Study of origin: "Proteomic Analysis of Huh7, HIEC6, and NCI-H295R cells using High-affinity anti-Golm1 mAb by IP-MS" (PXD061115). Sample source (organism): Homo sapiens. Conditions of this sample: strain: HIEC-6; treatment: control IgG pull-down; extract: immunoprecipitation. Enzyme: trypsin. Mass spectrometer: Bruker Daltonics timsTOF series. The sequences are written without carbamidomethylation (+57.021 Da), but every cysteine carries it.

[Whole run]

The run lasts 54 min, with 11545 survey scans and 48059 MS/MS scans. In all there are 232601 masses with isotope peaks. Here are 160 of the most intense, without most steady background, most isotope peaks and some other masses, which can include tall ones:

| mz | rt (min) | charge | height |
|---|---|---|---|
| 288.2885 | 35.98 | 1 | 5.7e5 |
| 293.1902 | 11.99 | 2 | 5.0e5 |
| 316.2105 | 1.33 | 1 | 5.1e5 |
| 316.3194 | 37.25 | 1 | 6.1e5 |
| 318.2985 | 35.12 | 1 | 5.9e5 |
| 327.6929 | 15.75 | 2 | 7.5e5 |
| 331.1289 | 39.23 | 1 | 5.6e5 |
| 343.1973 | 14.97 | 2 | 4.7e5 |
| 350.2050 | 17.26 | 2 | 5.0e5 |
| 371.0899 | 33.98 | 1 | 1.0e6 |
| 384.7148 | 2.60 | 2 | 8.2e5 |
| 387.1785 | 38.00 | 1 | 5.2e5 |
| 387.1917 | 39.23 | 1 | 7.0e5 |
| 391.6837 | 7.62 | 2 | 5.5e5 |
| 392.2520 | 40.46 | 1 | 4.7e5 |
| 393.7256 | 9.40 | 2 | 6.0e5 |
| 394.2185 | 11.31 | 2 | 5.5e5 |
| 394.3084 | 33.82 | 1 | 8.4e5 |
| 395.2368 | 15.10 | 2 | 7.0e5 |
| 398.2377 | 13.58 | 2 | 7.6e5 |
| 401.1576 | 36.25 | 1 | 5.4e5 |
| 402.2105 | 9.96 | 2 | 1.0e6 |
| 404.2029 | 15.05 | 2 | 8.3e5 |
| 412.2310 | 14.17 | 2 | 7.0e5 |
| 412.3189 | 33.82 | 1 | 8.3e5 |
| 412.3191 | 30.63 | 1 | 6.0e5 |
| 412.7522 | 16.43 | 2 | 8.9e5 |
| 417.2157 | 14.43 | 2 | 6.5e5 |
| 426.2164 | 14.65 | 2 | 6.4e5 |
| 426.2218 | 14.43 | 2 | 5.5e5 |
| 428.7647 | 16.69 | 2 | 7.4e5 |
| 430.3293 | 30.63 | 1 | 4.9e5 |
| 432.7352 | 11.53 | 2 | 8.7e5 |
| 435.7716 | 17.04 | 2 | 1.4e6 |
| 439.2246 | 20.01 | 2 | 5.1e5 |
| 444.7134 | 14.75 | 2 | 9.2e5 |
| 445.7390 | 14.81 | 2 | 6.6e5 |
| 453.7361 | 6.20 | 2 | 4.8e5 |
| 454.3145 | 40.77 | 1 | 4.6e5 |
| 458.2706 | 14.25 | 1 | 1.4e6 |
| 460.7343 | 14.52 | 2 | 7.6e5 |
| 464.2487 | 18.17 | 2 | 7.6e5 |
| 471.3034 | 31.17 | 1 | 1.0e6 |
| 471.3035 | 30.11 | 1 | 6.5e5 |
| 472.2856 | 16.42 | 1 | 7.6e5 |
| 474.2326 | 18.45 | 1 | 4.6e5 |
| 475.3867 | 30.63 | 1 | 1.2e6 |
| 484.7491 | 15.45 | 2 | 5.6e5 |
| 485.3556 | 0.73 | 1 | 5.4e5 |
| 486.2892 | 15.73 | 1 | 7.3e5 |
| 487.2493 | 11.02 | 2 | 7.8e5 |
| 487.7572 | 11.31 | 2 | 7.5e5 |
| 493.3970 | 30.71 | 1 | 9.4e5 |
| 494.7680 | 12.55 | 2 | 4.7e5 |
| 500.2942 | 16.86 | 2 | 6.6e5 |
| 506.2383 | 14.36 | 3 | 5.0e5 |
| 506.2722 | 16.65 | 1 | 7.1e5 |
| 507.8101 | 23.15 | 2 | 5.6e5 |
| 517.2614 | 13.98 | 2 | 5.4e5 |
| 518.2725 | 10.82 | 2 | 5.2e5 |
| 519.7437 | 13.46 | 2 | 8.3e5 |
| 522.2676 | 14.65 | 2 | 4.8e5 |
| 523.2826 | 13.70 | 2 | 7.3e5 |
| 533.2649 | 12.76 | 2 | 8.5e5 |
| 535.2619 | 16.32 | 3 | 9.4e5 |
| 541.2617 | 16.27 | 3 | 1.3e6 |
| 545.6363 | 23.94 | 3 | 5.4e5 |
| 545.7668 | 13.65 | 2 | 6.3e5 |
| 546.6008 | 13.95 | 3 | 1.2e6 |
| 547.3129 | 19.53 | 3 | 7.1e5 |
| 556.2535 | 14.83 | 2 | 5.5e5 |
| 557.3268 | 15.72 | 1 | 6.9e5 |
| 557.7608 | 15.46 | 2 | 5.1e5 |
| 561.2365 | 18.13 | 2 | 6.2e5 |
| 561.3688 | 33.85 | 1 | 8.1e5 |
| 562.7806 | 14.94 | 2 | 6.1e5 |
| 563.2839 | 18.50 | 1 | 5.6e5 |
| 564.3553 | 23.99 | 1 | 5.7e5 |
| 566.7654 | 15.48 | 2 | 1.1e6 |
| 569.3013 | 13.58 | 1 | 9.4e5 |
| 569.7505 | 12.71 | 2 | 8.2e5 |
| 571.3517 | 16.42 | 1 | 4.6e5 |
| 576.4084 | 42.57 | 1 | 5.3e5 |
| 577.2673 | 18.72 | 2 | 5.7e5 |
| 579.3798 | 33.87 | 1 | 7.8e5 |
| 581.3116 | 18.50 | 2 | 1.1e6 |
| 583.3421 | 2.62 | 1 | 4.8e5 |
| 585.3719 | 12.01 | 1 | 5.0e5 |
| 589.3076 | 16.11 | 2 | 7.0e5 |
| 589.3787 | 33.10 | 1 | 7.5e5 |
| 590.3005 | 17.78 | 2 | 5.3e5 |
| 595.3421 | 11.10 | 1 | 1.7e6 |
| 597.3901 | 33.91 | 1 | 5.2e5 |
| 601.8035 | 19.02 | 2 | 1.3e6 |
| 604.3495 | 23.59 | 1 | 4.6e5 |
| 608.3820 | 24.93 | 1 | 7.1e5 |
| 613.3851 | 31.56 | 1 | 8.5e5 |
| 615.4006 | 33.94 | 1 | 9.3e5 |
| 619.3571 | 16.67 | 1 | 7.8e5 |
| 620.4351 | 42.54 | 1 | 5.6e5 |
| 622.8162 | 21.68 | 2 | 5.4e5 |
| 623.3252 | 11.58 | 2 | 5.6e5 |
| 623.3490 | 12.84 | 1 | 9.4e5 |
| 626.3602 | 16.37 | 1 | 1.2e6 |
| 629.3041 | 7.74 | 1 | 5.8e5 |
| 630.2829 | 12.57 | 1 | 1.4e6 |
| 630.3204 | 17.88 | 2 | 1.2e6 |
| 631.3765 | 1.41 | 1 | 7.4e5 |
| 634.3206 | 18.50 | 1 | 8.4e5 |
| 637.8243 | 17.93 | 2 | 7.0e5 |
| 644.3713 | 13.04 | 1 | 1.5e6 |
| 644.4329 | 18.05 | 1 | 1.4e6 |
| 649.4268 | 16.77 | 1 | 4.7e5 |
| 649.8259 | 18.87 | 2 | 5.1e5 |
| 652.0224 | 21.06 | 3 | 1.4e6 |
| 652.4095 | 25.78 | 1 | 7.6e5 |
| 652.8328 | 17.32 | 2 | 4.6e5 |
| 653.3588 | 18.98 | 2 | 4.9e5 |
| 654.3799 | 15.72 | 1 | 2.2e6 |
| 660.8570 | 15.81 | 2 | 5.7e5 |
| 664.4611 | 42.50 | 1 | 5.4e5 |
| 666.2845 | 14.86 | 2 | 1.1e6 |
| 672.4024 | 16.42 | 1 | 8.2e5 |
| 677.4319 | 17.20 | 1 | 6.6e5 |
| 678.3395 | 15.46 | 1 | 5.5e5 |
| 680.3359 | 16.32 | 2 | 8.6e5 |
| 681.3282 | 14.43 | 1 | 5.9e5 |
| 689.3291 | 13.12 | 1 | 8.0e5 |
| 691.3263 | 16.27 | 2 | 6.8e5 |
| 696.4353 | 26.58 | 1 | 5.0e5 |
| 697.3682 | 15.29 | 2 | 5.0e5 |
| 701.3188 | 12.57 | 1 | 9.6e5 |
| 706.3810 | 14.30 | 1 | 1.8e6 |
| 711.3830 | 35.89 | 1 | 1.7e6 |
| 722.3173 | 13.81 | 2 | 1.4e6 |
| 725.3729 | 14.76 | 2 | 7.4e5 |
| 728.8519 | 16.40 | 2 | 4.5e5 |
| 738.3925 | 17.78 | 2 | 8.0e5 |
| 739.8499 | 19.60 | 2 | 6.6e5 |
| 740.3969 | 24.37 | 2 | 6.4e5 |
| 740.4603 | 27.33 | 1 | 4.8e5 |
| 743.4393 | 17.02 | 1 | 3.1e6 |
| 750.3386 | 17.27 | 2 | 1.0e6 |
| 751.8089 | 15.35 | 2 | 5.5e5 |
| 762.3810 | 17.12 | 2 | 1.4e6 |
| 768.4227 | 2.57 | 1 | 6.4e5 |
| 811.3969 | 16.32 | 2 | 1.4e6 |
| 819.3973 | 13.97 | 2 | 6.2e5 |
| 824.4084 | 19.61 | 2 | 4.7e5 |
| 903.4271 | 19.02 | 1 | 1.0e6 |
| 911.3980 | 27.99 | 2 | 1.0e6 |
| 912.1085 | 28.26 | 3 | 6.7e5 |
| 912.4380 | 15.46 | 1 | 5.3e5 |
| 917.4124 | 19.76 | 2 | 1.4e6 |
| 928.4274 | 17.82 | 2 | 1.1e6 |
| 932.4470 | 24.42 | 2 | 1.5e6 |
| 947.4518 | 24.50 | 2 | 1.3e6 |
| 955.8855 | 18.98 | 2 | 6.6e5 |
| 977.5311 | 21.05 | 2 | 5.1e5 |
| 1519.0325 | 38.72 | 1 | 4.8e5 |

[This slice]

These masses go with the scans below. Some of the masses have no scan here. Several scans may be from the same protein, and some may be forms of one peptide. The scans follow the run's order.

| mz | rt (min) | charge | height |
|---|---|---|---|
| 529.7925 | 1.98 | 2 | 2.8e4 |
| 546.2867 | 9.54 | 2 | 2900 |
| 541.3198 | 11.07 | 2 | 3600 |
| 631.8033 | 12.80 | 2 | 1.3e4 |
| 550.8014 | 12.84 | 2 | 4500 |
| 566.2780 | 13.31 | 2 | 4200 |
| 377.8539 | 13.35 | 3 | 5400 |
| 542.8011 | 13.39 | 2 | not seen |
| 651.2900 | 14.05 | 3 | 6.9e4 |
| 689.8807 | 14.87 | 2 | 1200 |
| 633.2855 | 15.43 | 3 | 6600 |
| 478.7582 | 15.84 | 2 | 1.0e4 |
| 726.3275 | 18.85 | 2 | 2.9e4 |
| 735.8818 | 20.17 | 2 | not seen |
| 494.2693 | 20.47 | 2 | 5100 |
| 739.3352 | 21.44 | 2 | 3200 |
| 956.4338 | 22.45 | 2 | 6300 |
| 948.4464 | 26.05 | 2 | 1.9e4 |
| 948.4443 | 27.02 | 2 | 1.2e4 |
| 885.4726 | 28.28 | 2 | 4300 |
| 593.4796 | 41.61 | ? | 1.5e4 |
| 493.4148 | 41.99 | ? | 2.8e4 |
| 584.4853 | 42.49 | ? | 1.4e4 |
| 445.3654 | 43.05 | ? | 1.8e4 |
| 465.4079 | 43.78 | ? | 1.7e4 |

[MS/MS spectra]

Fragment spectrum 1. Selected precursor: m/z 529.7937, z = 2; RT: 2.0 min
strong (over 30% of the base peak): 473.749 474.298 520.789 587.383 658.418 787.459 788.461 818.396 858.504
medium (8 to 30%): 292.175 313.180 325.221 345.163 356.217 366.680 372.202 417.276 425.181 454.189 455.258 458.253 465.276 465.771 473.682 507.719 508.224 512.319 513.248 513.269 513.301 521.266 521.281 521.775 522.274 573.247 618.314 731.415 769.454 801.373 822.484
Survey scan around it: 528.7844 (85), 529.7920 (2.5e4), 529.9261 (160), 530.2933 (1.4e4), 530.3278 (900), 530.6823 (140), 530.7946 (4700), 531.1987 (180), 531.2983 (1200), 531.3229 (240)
Candidate sequences:
- EAAEALGAAKK - near certain, 99%
Source protein: Alkaline phosphatase, placental type (ALPP, P05187)
Assignments: 417.276 -> y4, 454.189 -> b5-H2O, 465.276 -> y10^2+, 474.298 -> y5, 520.789 -> parent-H2O^2+, 521.281 -> parent-NH3^2+, 587.383 -> y6, 658.418 -> y7, 769.454 -> y8-H2O, 787.459 -> y8, 858.504 -> y9

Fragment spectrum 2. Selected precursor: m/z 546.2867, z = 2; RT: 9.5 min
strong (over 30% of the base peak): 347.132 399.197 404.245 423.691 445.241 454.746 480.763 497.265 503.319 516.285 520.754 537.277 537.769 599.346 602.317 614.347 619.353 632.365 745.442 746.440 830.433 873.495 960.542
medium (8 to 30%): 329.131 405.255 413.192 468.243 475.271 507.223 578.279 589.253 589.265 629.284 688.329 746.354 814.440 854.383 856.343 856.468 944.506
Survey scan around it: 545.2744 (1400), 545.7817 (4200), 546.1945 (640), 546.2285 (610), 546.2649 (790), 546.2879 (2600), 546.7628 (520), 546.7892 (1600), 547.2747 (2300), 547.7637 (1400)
Candidate sequences:
- MSQLEVKEK - near certain, 99%
Source protein: Desmoplakin (DSP, P15924)
Assignments: 329.131 -> b3-H2O, 347.132 -> b3, 404.245 -> y3, 480.763 -> y8^2+, 503.319 -> y4, 537.277 -> parent-H2O^2+, 537.769 -> parent-NH3^2+, 589.265 -> b5, 614.347 -> y5-H2O, 632.365 -> y5, 688.329 -> b6, 745.442 -> y6, 856.468 -> y7-NH3, 873.495 -> y7, 960.542 -> y8

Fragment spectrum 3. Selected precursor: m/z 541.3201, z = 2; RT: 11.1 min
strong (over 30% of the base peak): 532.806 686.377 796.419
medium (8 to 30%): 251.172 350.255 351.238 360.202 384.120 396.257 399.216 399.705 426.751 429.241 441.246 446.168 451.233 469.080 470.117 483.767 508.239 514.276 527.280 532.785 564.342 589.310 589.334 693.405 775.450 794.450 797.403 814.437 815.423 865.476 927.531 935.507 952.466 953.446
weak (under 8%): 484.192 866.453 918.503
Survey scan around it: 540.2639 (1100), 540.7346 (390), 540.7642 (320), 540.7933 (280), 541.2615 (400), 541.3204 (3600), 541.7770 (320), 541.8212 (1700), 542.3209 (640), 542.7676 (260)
Candidate sequences:
- [+26.0157]-KLQPAQTAAK - likely, 80%
Source protein: Alkaline phosphatase, placental type (ALPP, P05187) (or a close relative), if the peptide is right
Assignments: 251.172 -> b2-NH3, 396.257 -> b3, 399.216 -> y8-NH3^2+, 532.806 -> parent-NH3^2+, 564.342 -> b5, 589.334 -> y6, 686.377 -> y7, 775.450 -> b7-H2O, 796.419 -> y8-H2O, 797.403 -> y8-NH3, 814.437 -> y8, 918.503 -> b9-NH3, 927.531 -> y9, 935.507 -> b9

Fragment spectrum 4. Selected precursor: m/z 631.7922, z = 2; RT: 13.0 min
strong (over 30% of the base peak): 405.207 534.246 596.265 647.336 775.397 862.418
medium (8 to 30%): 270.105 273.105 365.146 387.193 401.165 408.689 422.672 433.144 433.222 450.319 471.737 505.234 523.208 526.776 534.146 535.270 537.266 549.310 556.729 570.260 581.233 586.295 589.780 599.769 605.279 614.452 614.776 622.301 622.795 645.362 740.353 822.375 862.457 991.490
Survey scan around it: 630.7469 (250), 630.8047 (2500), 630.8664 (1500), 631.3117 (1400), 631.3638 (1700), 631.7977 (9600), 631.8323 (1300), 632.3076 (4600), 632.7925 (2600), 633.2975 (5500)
Candidate sequences:
- [+42.0106]-ETQSQLETER - very likely, 85%
Source protein: Desmoplakin (DSP, P15924)
Assignments: 273.105 -> b2, 387.193 -> y3-H2O, 401.165 -> b3, 405.207 -> y3, 534.246 -> y4, 537.266 -> y9-H2O^2+, 622.795 -> parent-H2O^2+, 647.336 -> y5, 775.397 -> y6, 862.418 -> y7

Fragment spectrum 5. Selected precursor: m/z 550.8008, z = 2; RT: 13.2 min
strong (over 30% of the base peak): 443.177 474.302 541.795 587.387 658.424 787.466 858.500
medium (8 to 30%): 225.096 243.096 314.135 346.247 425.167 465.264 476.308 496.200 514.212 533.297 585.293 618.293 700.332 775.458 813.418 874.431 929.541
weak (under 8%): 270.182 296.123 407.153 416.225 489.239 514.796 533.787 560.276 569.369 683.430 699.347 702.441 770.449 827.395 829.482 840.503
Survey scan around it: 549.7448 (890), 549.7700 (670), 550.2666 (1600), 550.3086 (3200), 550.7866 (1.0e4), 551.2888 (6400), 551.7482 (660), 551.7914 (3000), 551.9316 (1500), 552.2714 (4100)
Against scan 1, this peptide measures about 42.01 Da heavier. Recurring here: scan 1's y5, y6, y7, y8 and y9.
Candidate sequences:
- [+42.0106]-EAAEALGAAKK - very likely, 90%
Source protein: Alkaline phosphatase, placental type (ALPP, P05187)
Assignments: 243.096 -> b2, 296.123 -> b3-H2O, 314.135 -> b3, 346.247 -> y3, 425.167 -> b4-H2O, 443.177 -> b4, 474.302 -> y5, 496.200 -> b5-H2O, 514.212 -> b5, 541.795 -> parent-H2O^2+, 587.387 -> y6, 658.424 -> y7, 787.466 -> y8, 858.500 -> y9, 929.541 -> y10

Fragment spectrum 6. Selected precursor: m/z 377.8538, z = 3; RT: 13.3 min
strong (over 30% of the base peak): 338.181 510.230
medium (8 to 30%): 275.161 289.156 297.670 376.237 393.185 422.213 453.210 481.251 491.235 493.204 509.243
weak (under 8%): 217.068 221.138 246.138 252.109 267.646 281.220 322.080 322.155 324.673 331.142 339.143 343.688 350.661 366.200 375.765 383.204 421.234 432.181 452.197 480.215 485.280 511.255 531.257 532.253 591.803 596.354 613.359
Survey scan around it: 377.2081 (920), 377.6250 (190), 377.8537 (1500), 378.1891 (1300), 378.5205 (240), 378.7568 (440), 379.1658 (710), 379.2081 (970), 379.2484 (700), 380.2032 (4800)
Candidate sequences:
- GIHNSIGDYR - near certain, 99%
Source protein: Desmoplakin (DSP, P15924)
Assignments: 252.109 -> int HN, 338.181 -> y2, 339.143 -> int HNS, 422.213 -> b4, 453.210 -> y3, 481.251 -> a5, 491.235 -> b5-H2O, 493.204 -> y4-NH3, 509.243 -> b5, 510.230 -> y4

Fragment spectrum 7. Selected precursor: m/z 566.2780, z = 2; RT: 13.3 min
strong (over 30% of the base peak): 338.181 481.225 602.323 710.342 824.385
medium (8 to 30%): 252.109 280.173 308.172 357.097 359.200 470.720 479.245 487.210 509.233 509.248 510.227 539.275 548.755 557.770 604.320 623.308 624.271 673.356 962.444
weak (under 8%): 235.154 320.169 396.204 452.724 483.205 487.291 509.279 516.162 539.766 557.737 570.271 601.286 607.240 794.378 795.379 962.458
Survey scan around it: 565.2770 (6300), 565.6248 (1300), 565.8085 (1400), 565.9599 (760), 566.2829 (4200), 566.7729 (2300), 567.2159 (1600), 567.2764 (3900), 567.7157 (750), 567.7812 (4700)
The same neutral mass as scan 6, at another charge and at about the same time. Shared peaks include scan 6's b5, y2 and y4.
Candidate sequences:
- GIHNSIGDYR - near certain, 99%
Source protein: Desmoplakin (DSP, P15924)
Assignments: 252.109 -> int HN, 280.173 -> a3, 308.172 -> b3, 320.169 -> y2-H2O, 338.181 -> y2, 481.225 -> y8^2+, 509.248 -> b5, 510.227 -> y4, 557.770 -> parent-NH3^2+, 604.320 -> b6-H2O, 623.308 -> y5, 710.342 -> y6, 794.378 -> b8, 795.379 -> b8 13C, 824.385 -> y7

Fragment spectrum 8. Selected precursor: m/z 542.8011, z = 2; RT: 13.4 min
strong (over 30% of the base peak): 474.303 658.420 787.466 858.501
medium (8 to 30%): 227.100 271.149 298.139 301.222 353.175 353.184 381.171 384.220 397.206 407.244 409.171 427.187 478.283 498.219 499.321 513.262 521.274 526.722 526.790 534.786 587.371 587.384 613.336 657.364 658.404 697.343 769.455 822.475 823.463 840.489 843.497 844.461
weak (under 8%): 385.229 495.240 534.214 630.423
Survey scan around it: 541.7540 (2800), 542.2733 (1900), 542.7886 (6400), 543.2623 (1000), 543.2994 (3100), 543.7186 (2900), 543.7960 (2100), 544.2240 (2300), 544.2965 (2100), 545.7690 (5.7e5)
Compared with scan 1, this peptide measures about 26.01 Da heavier. Recurring here: that scan's y5, y6, y7, y8 and y9.
Candidate sequences:
- [+26.0157]-EAAEALGAAKK - likely, 80%
Source protein: Alkaline phosphatase, placental type (ALPP, P05187), if the peptide is right
Assignments: 227.100 -> b2, 298.139 -> b3, 385.229 -> y8-H2O^2+, 409.171 -> b4-H2O, 427.187 -> b4, 474.303 -> y5, 498.219 -> b5, 587.384 -> y6, 658.420 -> y7, 769.455 -> y8-H2O, 787.466 -> y8, 840.489 -> y9-H2O, 858.501 -> y9

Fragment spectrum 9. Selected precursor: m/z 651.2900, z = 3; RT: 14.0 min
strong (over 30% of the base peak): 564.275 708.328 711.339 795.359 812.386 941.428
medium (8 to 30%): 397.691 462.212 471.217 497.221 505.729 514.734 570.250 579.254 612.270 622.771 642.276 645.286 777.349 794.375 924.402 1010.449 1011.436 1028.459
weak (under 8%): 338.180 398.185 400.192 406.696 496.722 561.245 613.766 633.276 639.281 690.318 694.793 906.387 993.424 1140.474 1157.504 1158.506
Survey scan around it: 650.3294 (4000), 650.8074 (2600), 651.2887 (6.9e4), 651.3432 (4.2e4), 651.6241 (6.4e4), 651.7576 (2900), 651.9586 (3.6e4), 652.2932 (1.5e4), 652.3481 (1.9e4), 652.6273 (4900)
Candidate sequences:
- DGARPDVTESESGSPEYR - near certain, 99%
Source protein: Alkaline phosphatase, placental type (ALPP, P05187) (or a close relative)
Assignments: 338.180 -> y2, 397.691 -> b8-H2O^2+, 398.185 -> y7^2+, 400.192 -> b4, 406.696 -> b8^2+, 462.212 -> b9-H2O^2+, 471.217 -> b9^2+, 505.729 -> b10-H2O^2+, 514.734 -> b10^2+, 564.275 -> y4, 570.250 -> b11-H2O^2+, 579.254 -> b11^2+, 612.270 -> b6, 613.766 -> b12-H2O^2+, 622.771 -> b12^2+, 642.276 -> b13-H2O^2+, 645.286 -> parent-H2O^3+, 690.318 -> y6-H2O, 694.793 -> b14^2+, 708.328 -> y6, 711.339 -> b7, 777.349 -> y7-H2O, 794.375 -> b8-H2O, 795.359 -> y7, 812.386 -> b8, 906.387 -> y8-H2O, 924.402 -> y8, 941.428 -> b9, 993.424 -> y9-H2O, 1010.449 -> b10-H2O, 1011.436 -> y9, 1028.459 -> b10, 1140.474 -> y10, 1157.504 -> b11, 1158.506 -> b11 13C

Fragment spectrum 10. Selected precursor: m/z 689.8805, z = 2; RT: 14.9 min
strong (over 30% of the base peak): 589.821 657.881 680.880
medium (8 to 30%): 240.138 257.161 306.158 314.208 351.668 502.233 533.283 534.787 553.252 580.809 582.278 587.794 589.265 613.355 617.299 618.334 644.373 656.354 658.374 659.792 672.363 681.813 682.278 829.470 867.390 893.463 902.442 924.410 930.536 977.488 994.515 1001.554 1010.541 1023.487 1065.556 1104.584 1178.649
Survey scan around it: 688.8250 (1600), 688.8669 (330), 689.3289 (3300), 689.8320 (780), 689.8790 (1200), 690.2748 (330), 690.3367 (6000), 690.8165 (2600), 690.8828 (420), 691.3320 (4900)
Candidate sequences:
- SLLATM[+15.9949]KTELQK - near certain, 99%
Source protein: Desmoplakin (DSP, P15924)
Assignments: 257.161 -> y2-H2O, 314.208 -> b3, 533.283 -> y9^2+, 580.809 -> y10-H2O^2+, 589.821 -> y10^2+, 618.334 -> y5, 657.881 -> parent-CH4SO^2+, 680.880 -> parent-H2O^2+, 829.470 -> y7-CH4SO, 893.463 -> y7, 977.488 -> y8-NH3, 994.515 -> y8, 1001.554 -> y9-CH4SO, 1065.556 -> y9, 1104.584 -> b10, 1178.649 -> y10

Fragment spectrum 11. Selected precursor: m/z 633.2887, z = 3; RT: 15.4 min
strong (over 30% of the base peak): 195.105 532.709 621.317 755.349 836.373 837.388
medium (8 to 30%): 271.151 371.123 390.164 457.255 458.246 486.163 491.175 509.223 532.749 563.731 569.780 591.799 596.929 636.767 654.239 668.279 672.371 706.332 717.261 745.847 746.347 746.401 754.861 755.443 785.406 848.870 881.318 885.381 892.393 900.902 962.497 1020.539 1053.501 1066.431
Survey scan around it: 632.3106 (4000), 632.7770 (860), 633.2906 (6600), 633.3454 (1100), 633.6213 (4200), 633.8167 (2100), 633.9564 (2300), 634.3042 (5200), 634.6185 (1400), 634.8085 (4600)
Candidate sequences:
- PEYPDDYSQGGTRLDGK - likely, 80%
Source protein: Alkaline phosphatase, placental type (ALPP, P05187) (or a close relative), if the peptide is right
Assignments: 390.164 -> b3, 491.175 -> int YPDD, 672.371 -> y6-NH3, 706.332 -> y13^2+, 717.261 -> b6, 745.847 -> y14-H2O^2+, 746.347 -> y14-NH3^2+, 746.401 -> y7, 754.861 -> y14^2+, 836.373 -> y15^2+, 892.393 -> y16-NH3^2+, 900.902 -> y16^2+

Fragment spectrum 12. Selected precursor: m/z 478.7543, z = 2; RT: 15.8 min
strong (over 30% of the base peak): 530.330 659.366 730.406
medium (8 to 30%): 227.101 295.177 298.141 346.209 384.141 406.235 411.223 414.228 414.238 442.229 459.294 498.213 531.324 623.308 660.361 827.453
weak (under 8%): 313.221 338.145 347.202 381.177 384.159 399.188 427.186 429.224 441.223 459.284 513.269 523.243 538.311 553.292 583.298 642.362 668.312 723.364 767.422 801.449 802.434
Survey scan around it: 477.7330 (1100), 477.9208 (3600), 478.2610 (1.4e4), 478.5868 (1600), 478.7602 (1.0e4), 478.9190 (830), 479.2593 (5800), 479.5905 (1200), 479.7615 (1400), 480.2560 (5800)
Candidate sequences:
- [+26.0157]-EAAEALGAAK - very likely, 90%
Source protein: Alkaline phosphatase, placental type (ALPP, P05187)
Assignments: 227.101 -> b2, 298.141 -> b3, 346.209 -> y4, 399.188 -> a4, 427.186 -> b4, 459.294 -> y5, 498.213 -> b5, 530.330 -> y6, 659.366 -> y7, 730.406 -> y8, 801.449 -> y9

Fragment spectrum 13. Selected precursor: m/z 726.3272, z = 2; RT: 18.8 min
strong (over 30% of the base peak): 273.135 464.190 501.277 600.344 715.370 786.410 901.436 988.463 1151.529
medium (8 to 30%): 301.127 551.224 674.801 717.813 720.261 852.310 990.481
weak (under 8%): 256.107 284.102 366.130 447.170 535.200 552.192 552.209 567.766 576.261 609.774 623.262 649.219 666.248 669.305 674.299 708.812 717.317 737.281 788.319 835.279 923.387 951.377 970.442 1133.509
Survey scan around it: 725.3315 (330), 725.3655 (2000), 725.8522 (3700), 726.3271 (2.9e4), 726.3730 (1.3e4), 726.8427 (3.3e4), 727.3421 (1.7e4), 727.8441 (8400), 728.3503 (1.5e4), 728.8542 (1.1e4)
Candidate sequences:
- NWYSDADVPASAR - near certain, 99%
Source protein: Alkaline phosphatase, placental type (ALPP, P05187) (or a close relative)
Assignments: 273.135 -> a2, 284.102 -> b2-NH3, 301.127 -> b2, 366.130 -> int YSD, 447.170 -> b3-NH3, 464.190 -> b3, 501.277 -> y5, 551.224 -> b4, 552.209 -> int WYSD, 576.261 -> y11^2+, 600.344 -> y6, 649.219 -> b5-NH3, 666.248 -> b5, 669.305 -> y12^2+, 715.370 -> y7, 717.317 -> parent-H2O^2+, 717.813 -> parent-NH3^2+, 720.261 -> b6-NH3, 737.281 -> b6, 786.410 -> y8, 835.279 -> b7-NH3, 852.310 -> b7, 901.436 -> y9, 923.387 -> a8, 951.377 -> b8, 970.442 -> y10-H2O, 988.463 -> y10, 1133.509 -> y11-H2O, 1151.529 -> y11

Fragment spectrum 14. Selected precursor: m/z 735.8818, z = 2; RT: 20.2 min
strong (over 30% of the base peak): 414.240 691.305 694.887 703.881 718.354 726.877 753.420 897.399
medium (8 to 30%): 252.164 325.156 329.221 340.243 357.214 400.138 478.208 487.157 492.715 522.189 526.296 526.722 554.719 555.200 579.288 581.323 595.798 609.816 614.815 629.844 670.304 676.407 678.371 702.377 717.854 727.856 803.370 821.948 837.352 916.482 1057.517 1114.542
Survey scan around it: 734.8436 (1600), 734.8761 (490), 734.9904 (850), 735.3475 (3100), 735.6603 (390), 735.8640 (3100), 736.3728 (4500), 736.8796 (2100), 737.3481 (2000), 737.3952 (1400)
Candidate sequences:
- DKLGPEIPLAM[+15.9949]DR - very likely, 90%
Source protein: Alkaline phosphatase, placental type (ALPP, P05187)
Assignments: 329.221 -> a3, 357.214 -> b3, 414.240 -> b4, 678.371 -> y12^2+, 703.881 -> parent-CH4SO^2+, 718.354 -> y6, 726.877 -> parent-H2O^2+, 753.420 -> b7, 1057.517 -> y9, 1114.542 -> y10

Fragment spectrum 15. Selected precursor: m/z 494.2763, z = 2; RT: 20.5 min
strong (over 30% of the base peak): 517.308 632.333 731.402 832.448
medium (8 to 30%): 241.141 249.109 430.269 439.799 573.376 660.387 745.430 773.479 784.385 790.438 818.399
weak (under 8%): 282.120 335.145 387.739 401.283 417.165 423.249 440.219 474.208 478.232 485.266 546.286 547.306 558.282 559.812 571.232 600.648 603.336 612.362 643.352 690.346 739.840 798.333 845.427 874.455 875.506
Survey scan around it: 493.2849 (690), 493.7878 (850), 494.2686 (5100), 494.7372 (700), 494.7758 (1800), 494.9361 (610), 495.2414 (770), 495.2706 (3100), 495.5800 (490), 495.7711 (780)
Candidate sequences:
- [+42.0106]-LTVDSAIAR - very likely, 85%
Source protein: Desmoplakin (DSP, P15924)
Assignments: 485.266 -> parent-H2O^2+, 517.308 -> y5, 632.333 -> y6, 731.402 -> y7, 832.448 -> y8

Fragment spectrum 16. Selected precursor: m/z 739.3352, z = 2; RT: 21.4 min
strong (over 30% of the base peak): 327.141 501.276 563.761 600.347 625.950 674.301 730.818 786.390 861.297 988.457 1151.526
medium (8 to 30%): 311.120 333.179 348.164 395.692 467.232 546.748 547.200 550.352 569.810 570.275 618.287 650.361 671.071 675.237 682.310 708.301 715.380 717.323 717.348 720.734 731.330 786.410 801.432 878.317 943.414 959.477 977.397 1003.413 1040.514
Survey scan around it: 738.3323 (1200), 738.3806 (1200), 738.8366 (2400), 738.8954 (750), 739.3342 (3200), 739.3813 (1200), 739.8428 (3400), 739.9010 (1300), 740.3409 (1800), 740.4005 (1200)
Against scan 13, this peptide measures about 26.02 Da heavier. Shared peaks include scan 13's y5, y6, y7, y8, y10 and y11. Shifted by that mass: scan 13's b2 to 327.141, b7 to 878.317, b8 to 977.397.
Candidate sequences:
- [+26.0157]-NWYSDADVPASAR - likely, 70%
Source protein: Alkaline phosphatase, placental type (ALPP, P05187) (or a close relative), if the peptide is right
Assignments: 327.141 -> b2, 501.276 -> y5, 600.347 -> y6, 675.237 -> b5-NH3, 715.380 -> y7, 730.818 -> parent-NH3^2+, 786.410 -> y8, 861.297 -> b7-NH3, 878.317 -> b7, 977.397 -> b8, 988.457 -> y10, 1151.526 -> y11

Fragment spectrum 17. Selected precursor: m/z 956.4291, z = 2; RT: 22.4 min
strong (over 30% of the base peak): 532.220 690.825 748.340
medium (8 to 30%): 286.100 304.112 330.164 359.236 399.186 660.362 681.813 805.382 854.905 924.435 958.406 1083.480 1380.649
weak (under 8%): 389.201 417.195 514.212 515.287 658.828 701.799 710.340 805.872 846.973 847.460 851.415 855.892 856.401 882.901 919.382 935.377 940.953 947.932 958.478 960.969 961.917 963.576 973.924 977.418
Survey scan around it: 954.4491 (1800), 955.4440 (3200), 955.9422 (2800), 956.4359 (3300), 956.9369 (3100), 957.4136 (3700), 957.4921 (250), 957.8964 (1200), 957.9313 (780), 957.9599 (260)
Candidate sequences:
- DSTLDPSLM[+15.9949]EM[+15.9949]TEAALR - very likely, 90%
Source protein: Alkaline phosphatase, placental type (ALPP, P05187)
Assignments: 286.100 -> b3-H2O, 304.112 -> b3, 330.164 -> int TLD, 359.236 -> y3, 389.201 -> a4, 399.186 -> b4-H2O, 417.195 -> b4, 514.212 -> b5-H2O, 532.220 -> b5, 658.828 -> y12-CH4SO^2+, 660.362 -> y6, 681.813 -> y12-H2O^2+, 690.825 -> y12^2+, 748.340 -> y13^2+, 924.435 -> parent-CH4SO^2+, 947.932 -> parent-NH3^2+, 958.406 -> b9-H2O, 1083.480 -> y9, 1380.649 -> y12

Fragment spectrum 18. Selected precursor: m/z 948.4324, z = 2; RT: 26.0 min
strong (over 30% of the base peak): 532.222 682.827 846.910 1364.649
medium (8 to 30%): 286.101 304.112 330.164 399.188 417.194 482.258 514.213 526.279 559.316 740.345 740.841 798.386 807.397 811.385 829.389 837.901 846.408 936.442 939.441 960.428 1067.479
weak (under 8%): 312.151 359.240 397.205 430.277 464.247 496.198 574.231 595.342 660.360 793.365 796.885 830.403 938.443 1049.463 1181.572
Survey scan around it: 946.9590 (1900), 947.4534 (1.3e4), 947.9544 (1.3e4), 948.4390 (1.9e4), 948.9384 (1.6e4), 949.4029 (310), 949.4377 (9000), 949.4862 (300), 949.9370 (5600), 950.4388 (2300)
Relative to scan 17, this peptide measures about 15.99 Da lighter. The peaks in common include scan 17's b3, b4, b5, y3 and y6. Moved by the same mass, divided by the ion's charge: scan 17's y9 to 1067.479, y12 to 1364.649, y12^2+ to 682.827, y13^2+ to 740.345.
Candidate sequences:
- DSTLDPSLMEM[+15.9949]TEAALR - near certain, 99%
Source protein: Alkaline phosphatase, placental type (ALPP, P05187)
Assignments: 286.101 -> b3-H2O, 304.112 -> b3, 312.151 -> int TLD-H2O, 330.164 -> int TLD, 359.240 -> y3, 399.188 -> b4-H2O, 417.194 -> b4, 430.277 -> y4, 514.213 -> b5-H2O, 532.222 -> b5, 559.316 -> y5, 660.360 -> y6, 682.827 -> y12^2+, 740.345 -> y13^2+, 740.841 -> y13^2+ 13C, 796.885 -> y14^2+, 807.397 -> y7, 811.385 -> b8-H2O, 829.389 -> b8, 936.442 -> y8, 960.428 -> b9, 1049.463 -> y9-H2O, 1067.479 -> y9, 1364.649 -> y12

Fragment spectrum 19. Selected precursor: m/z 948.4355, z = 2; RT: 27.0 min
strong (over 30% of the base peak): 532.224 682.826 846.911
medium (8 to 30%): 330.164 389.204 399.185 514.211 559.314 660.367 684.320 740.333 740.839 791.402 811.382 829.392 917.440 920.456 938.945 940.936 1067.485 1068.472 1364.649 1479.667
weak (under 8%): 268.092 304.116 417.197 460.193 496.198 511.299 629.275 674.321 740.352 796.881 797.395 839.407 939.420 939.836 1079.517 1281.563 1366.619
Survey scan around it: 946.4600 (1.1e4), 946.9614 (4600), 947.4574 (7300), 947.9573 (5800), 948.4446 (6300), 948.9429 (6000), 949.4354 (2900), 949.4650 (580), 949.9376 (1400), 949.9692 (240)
The same precursor as scan 18. A modification may sit on another residue here, which would move the fragments between the two sites. Shared peaks include that scan's b8, y5, y6, y9, y12, y12^2+, y13^2+ and y14^2+.
Candidate sequences:
- DSTLDPSLM[+15.9949]EMTEAALR - near certain, 99%
Source protein: Alkaline phosphatase, placental type (ALPP, P05187)
Assignments: 304.116 -> b3, 330.164 -> int TLD, 389.204 -> a4, 399.185 -> b4-H2O, 417.197 -> b4, 514.211 -> b5-H2O, 532.224 -> b5, 559.314 -> y5, 629.275 -> b6, 660.367 -> y6, 674.321 -> y12-NH3^2+, 682.826 -> y12^2+, 740.352 -> y13^2+, 791.402 -> y7, 796.881 -> y14^2+, 811.382 -> b8-H2O, 829.392 -> b8, 920.456 -> y8, 939.420 -> parent-H2O^2+, 1067.485 -> y9, 1364.649 -> y12, 1479.667 -> y13

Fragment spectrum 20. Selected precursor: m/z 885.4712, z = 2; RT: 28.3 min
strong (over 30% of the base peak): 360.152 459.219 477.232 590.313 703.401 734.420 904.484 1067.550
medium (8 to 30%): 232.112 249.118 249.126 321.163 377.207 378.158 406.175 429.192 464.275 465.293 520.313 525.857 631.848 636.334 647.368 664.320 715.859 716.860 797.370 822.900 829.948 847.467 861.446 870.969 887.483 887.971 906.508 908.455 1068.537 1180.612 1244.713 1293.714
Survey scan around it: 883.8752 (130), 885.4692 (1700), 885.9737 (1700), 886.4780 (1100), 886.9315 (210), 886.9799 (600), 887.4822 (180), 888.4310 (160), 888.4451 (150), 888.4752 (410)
Candidate sequences:
- [+42.0106]-AYTVLLYGNGPGYVLK - toss-up, 40%
Source protein: Alkaline phosphatase, placental type (ALPP, P05187) (or a close relative), if the peptide is right
Assignments: 249.126 -> a2, 360.152 -> b3-H2O, 459.219 -> b4-H2O, 477.232 -> b4, 590.313 -> b5, 647.368 -> y12^2+, 703.401 -> b6, 847.467 -> y8, 904.484 -> y9, 1067.550 -> y10, 1293.714 -> y12

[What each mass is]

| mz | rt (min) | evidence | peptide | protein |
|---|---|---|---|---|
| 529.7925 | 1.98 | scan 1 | EAAEALGAAKK | ALPP |
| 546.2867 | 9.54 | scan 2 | MSQLEVKEK | DSP |
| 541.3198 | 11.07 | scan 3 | [+26.0157]-KLQPAQTAAK (uncertain) | ALPP (or a close relative), if the peptide is right |
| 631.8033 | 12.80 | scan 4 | [+42.0106]-ETQSQLETER | DSP |
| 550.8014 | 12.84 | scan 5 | [+42.0106]-EAAEALGAAKK | ALPP |
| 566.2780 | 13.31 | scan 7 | GIHNSIGDYR | DSP |
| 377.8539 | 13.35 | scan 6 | GIHNSIGDYR | DSP |
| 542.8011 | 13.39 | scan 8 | [+26.0157]-EAAEALGAAKK (uncertain) | ALPP, if the peptide is right |
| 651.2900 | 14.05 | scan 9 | DGARPDVTESESGSPEYR | ALPP (or a close relative) |
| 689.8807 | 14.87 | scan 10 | SLLATM[+15.9949]KTELQK | DSP |
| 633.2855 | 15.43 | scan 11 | PEYPDDYSQGGTRLDGK (uncertain) | ALPP (or a close relative), if the peptide is right |
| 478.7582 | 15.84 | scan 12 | [+26.0157]-EAAEALGAAK | ALPP |
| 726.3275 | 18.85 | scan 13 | NWYSDADVPASAR | ALPP (or a close relative) |
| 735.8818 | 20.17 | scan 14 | DKLGPEIPLAM[+15.9949]DR | ALPP |
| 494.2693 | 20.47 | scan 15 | [+42.0106]-LTVDSAIAR | DSP |
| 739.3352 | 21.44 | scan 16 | [+26.0157]-NWYSDADVPASAR (uncertain) | ALPP (or a close relative), if the peptide is right |
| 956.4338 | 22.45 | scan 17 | DSTLDPSLM[+15.9949]EM[+15.9949]TEAALR | ALPP |
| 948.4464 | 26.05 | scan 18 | DSTLDPSLMEM[+15.9949]TEAALR | ALPP |
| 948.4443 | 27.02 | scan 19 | DSTLDPSLM[+15.9949]EMTEAALR | ALPP |
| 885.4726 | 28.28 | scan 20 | [+42.0106]-AYTVLLYGNGPGYVLK (only a guess) | ALPP (or a close relative), if the peptide is right |
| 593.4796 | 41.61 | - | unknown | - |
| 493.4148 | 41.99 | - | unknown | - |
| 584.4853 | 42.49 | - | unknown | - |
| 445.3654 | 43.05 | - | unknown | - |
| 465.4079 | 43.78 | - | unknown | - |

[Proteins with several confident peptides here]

- Scans 1, 5, 9, 12, 13, 14, 17, 18 and 19: 6 peptides of Alkaline phosphatase, placental type (ALPP, P05187). These scans cover residues 37-47, 83-95, 189-201, 303-319 and 425-442 of its 535 residues. 2 of the peptides could also come from a close relative. Scans 3, 8, 11, 16 and 20 may belong here too.
- Scans 2, 4, 6, 7, 10 and 15: 5 peptides of Desmoplakin (DSP, P15924). These scans cover residues 223-232, 316-324, 823-834, 1923-1932 and 2067-2075 of its 2871 residues.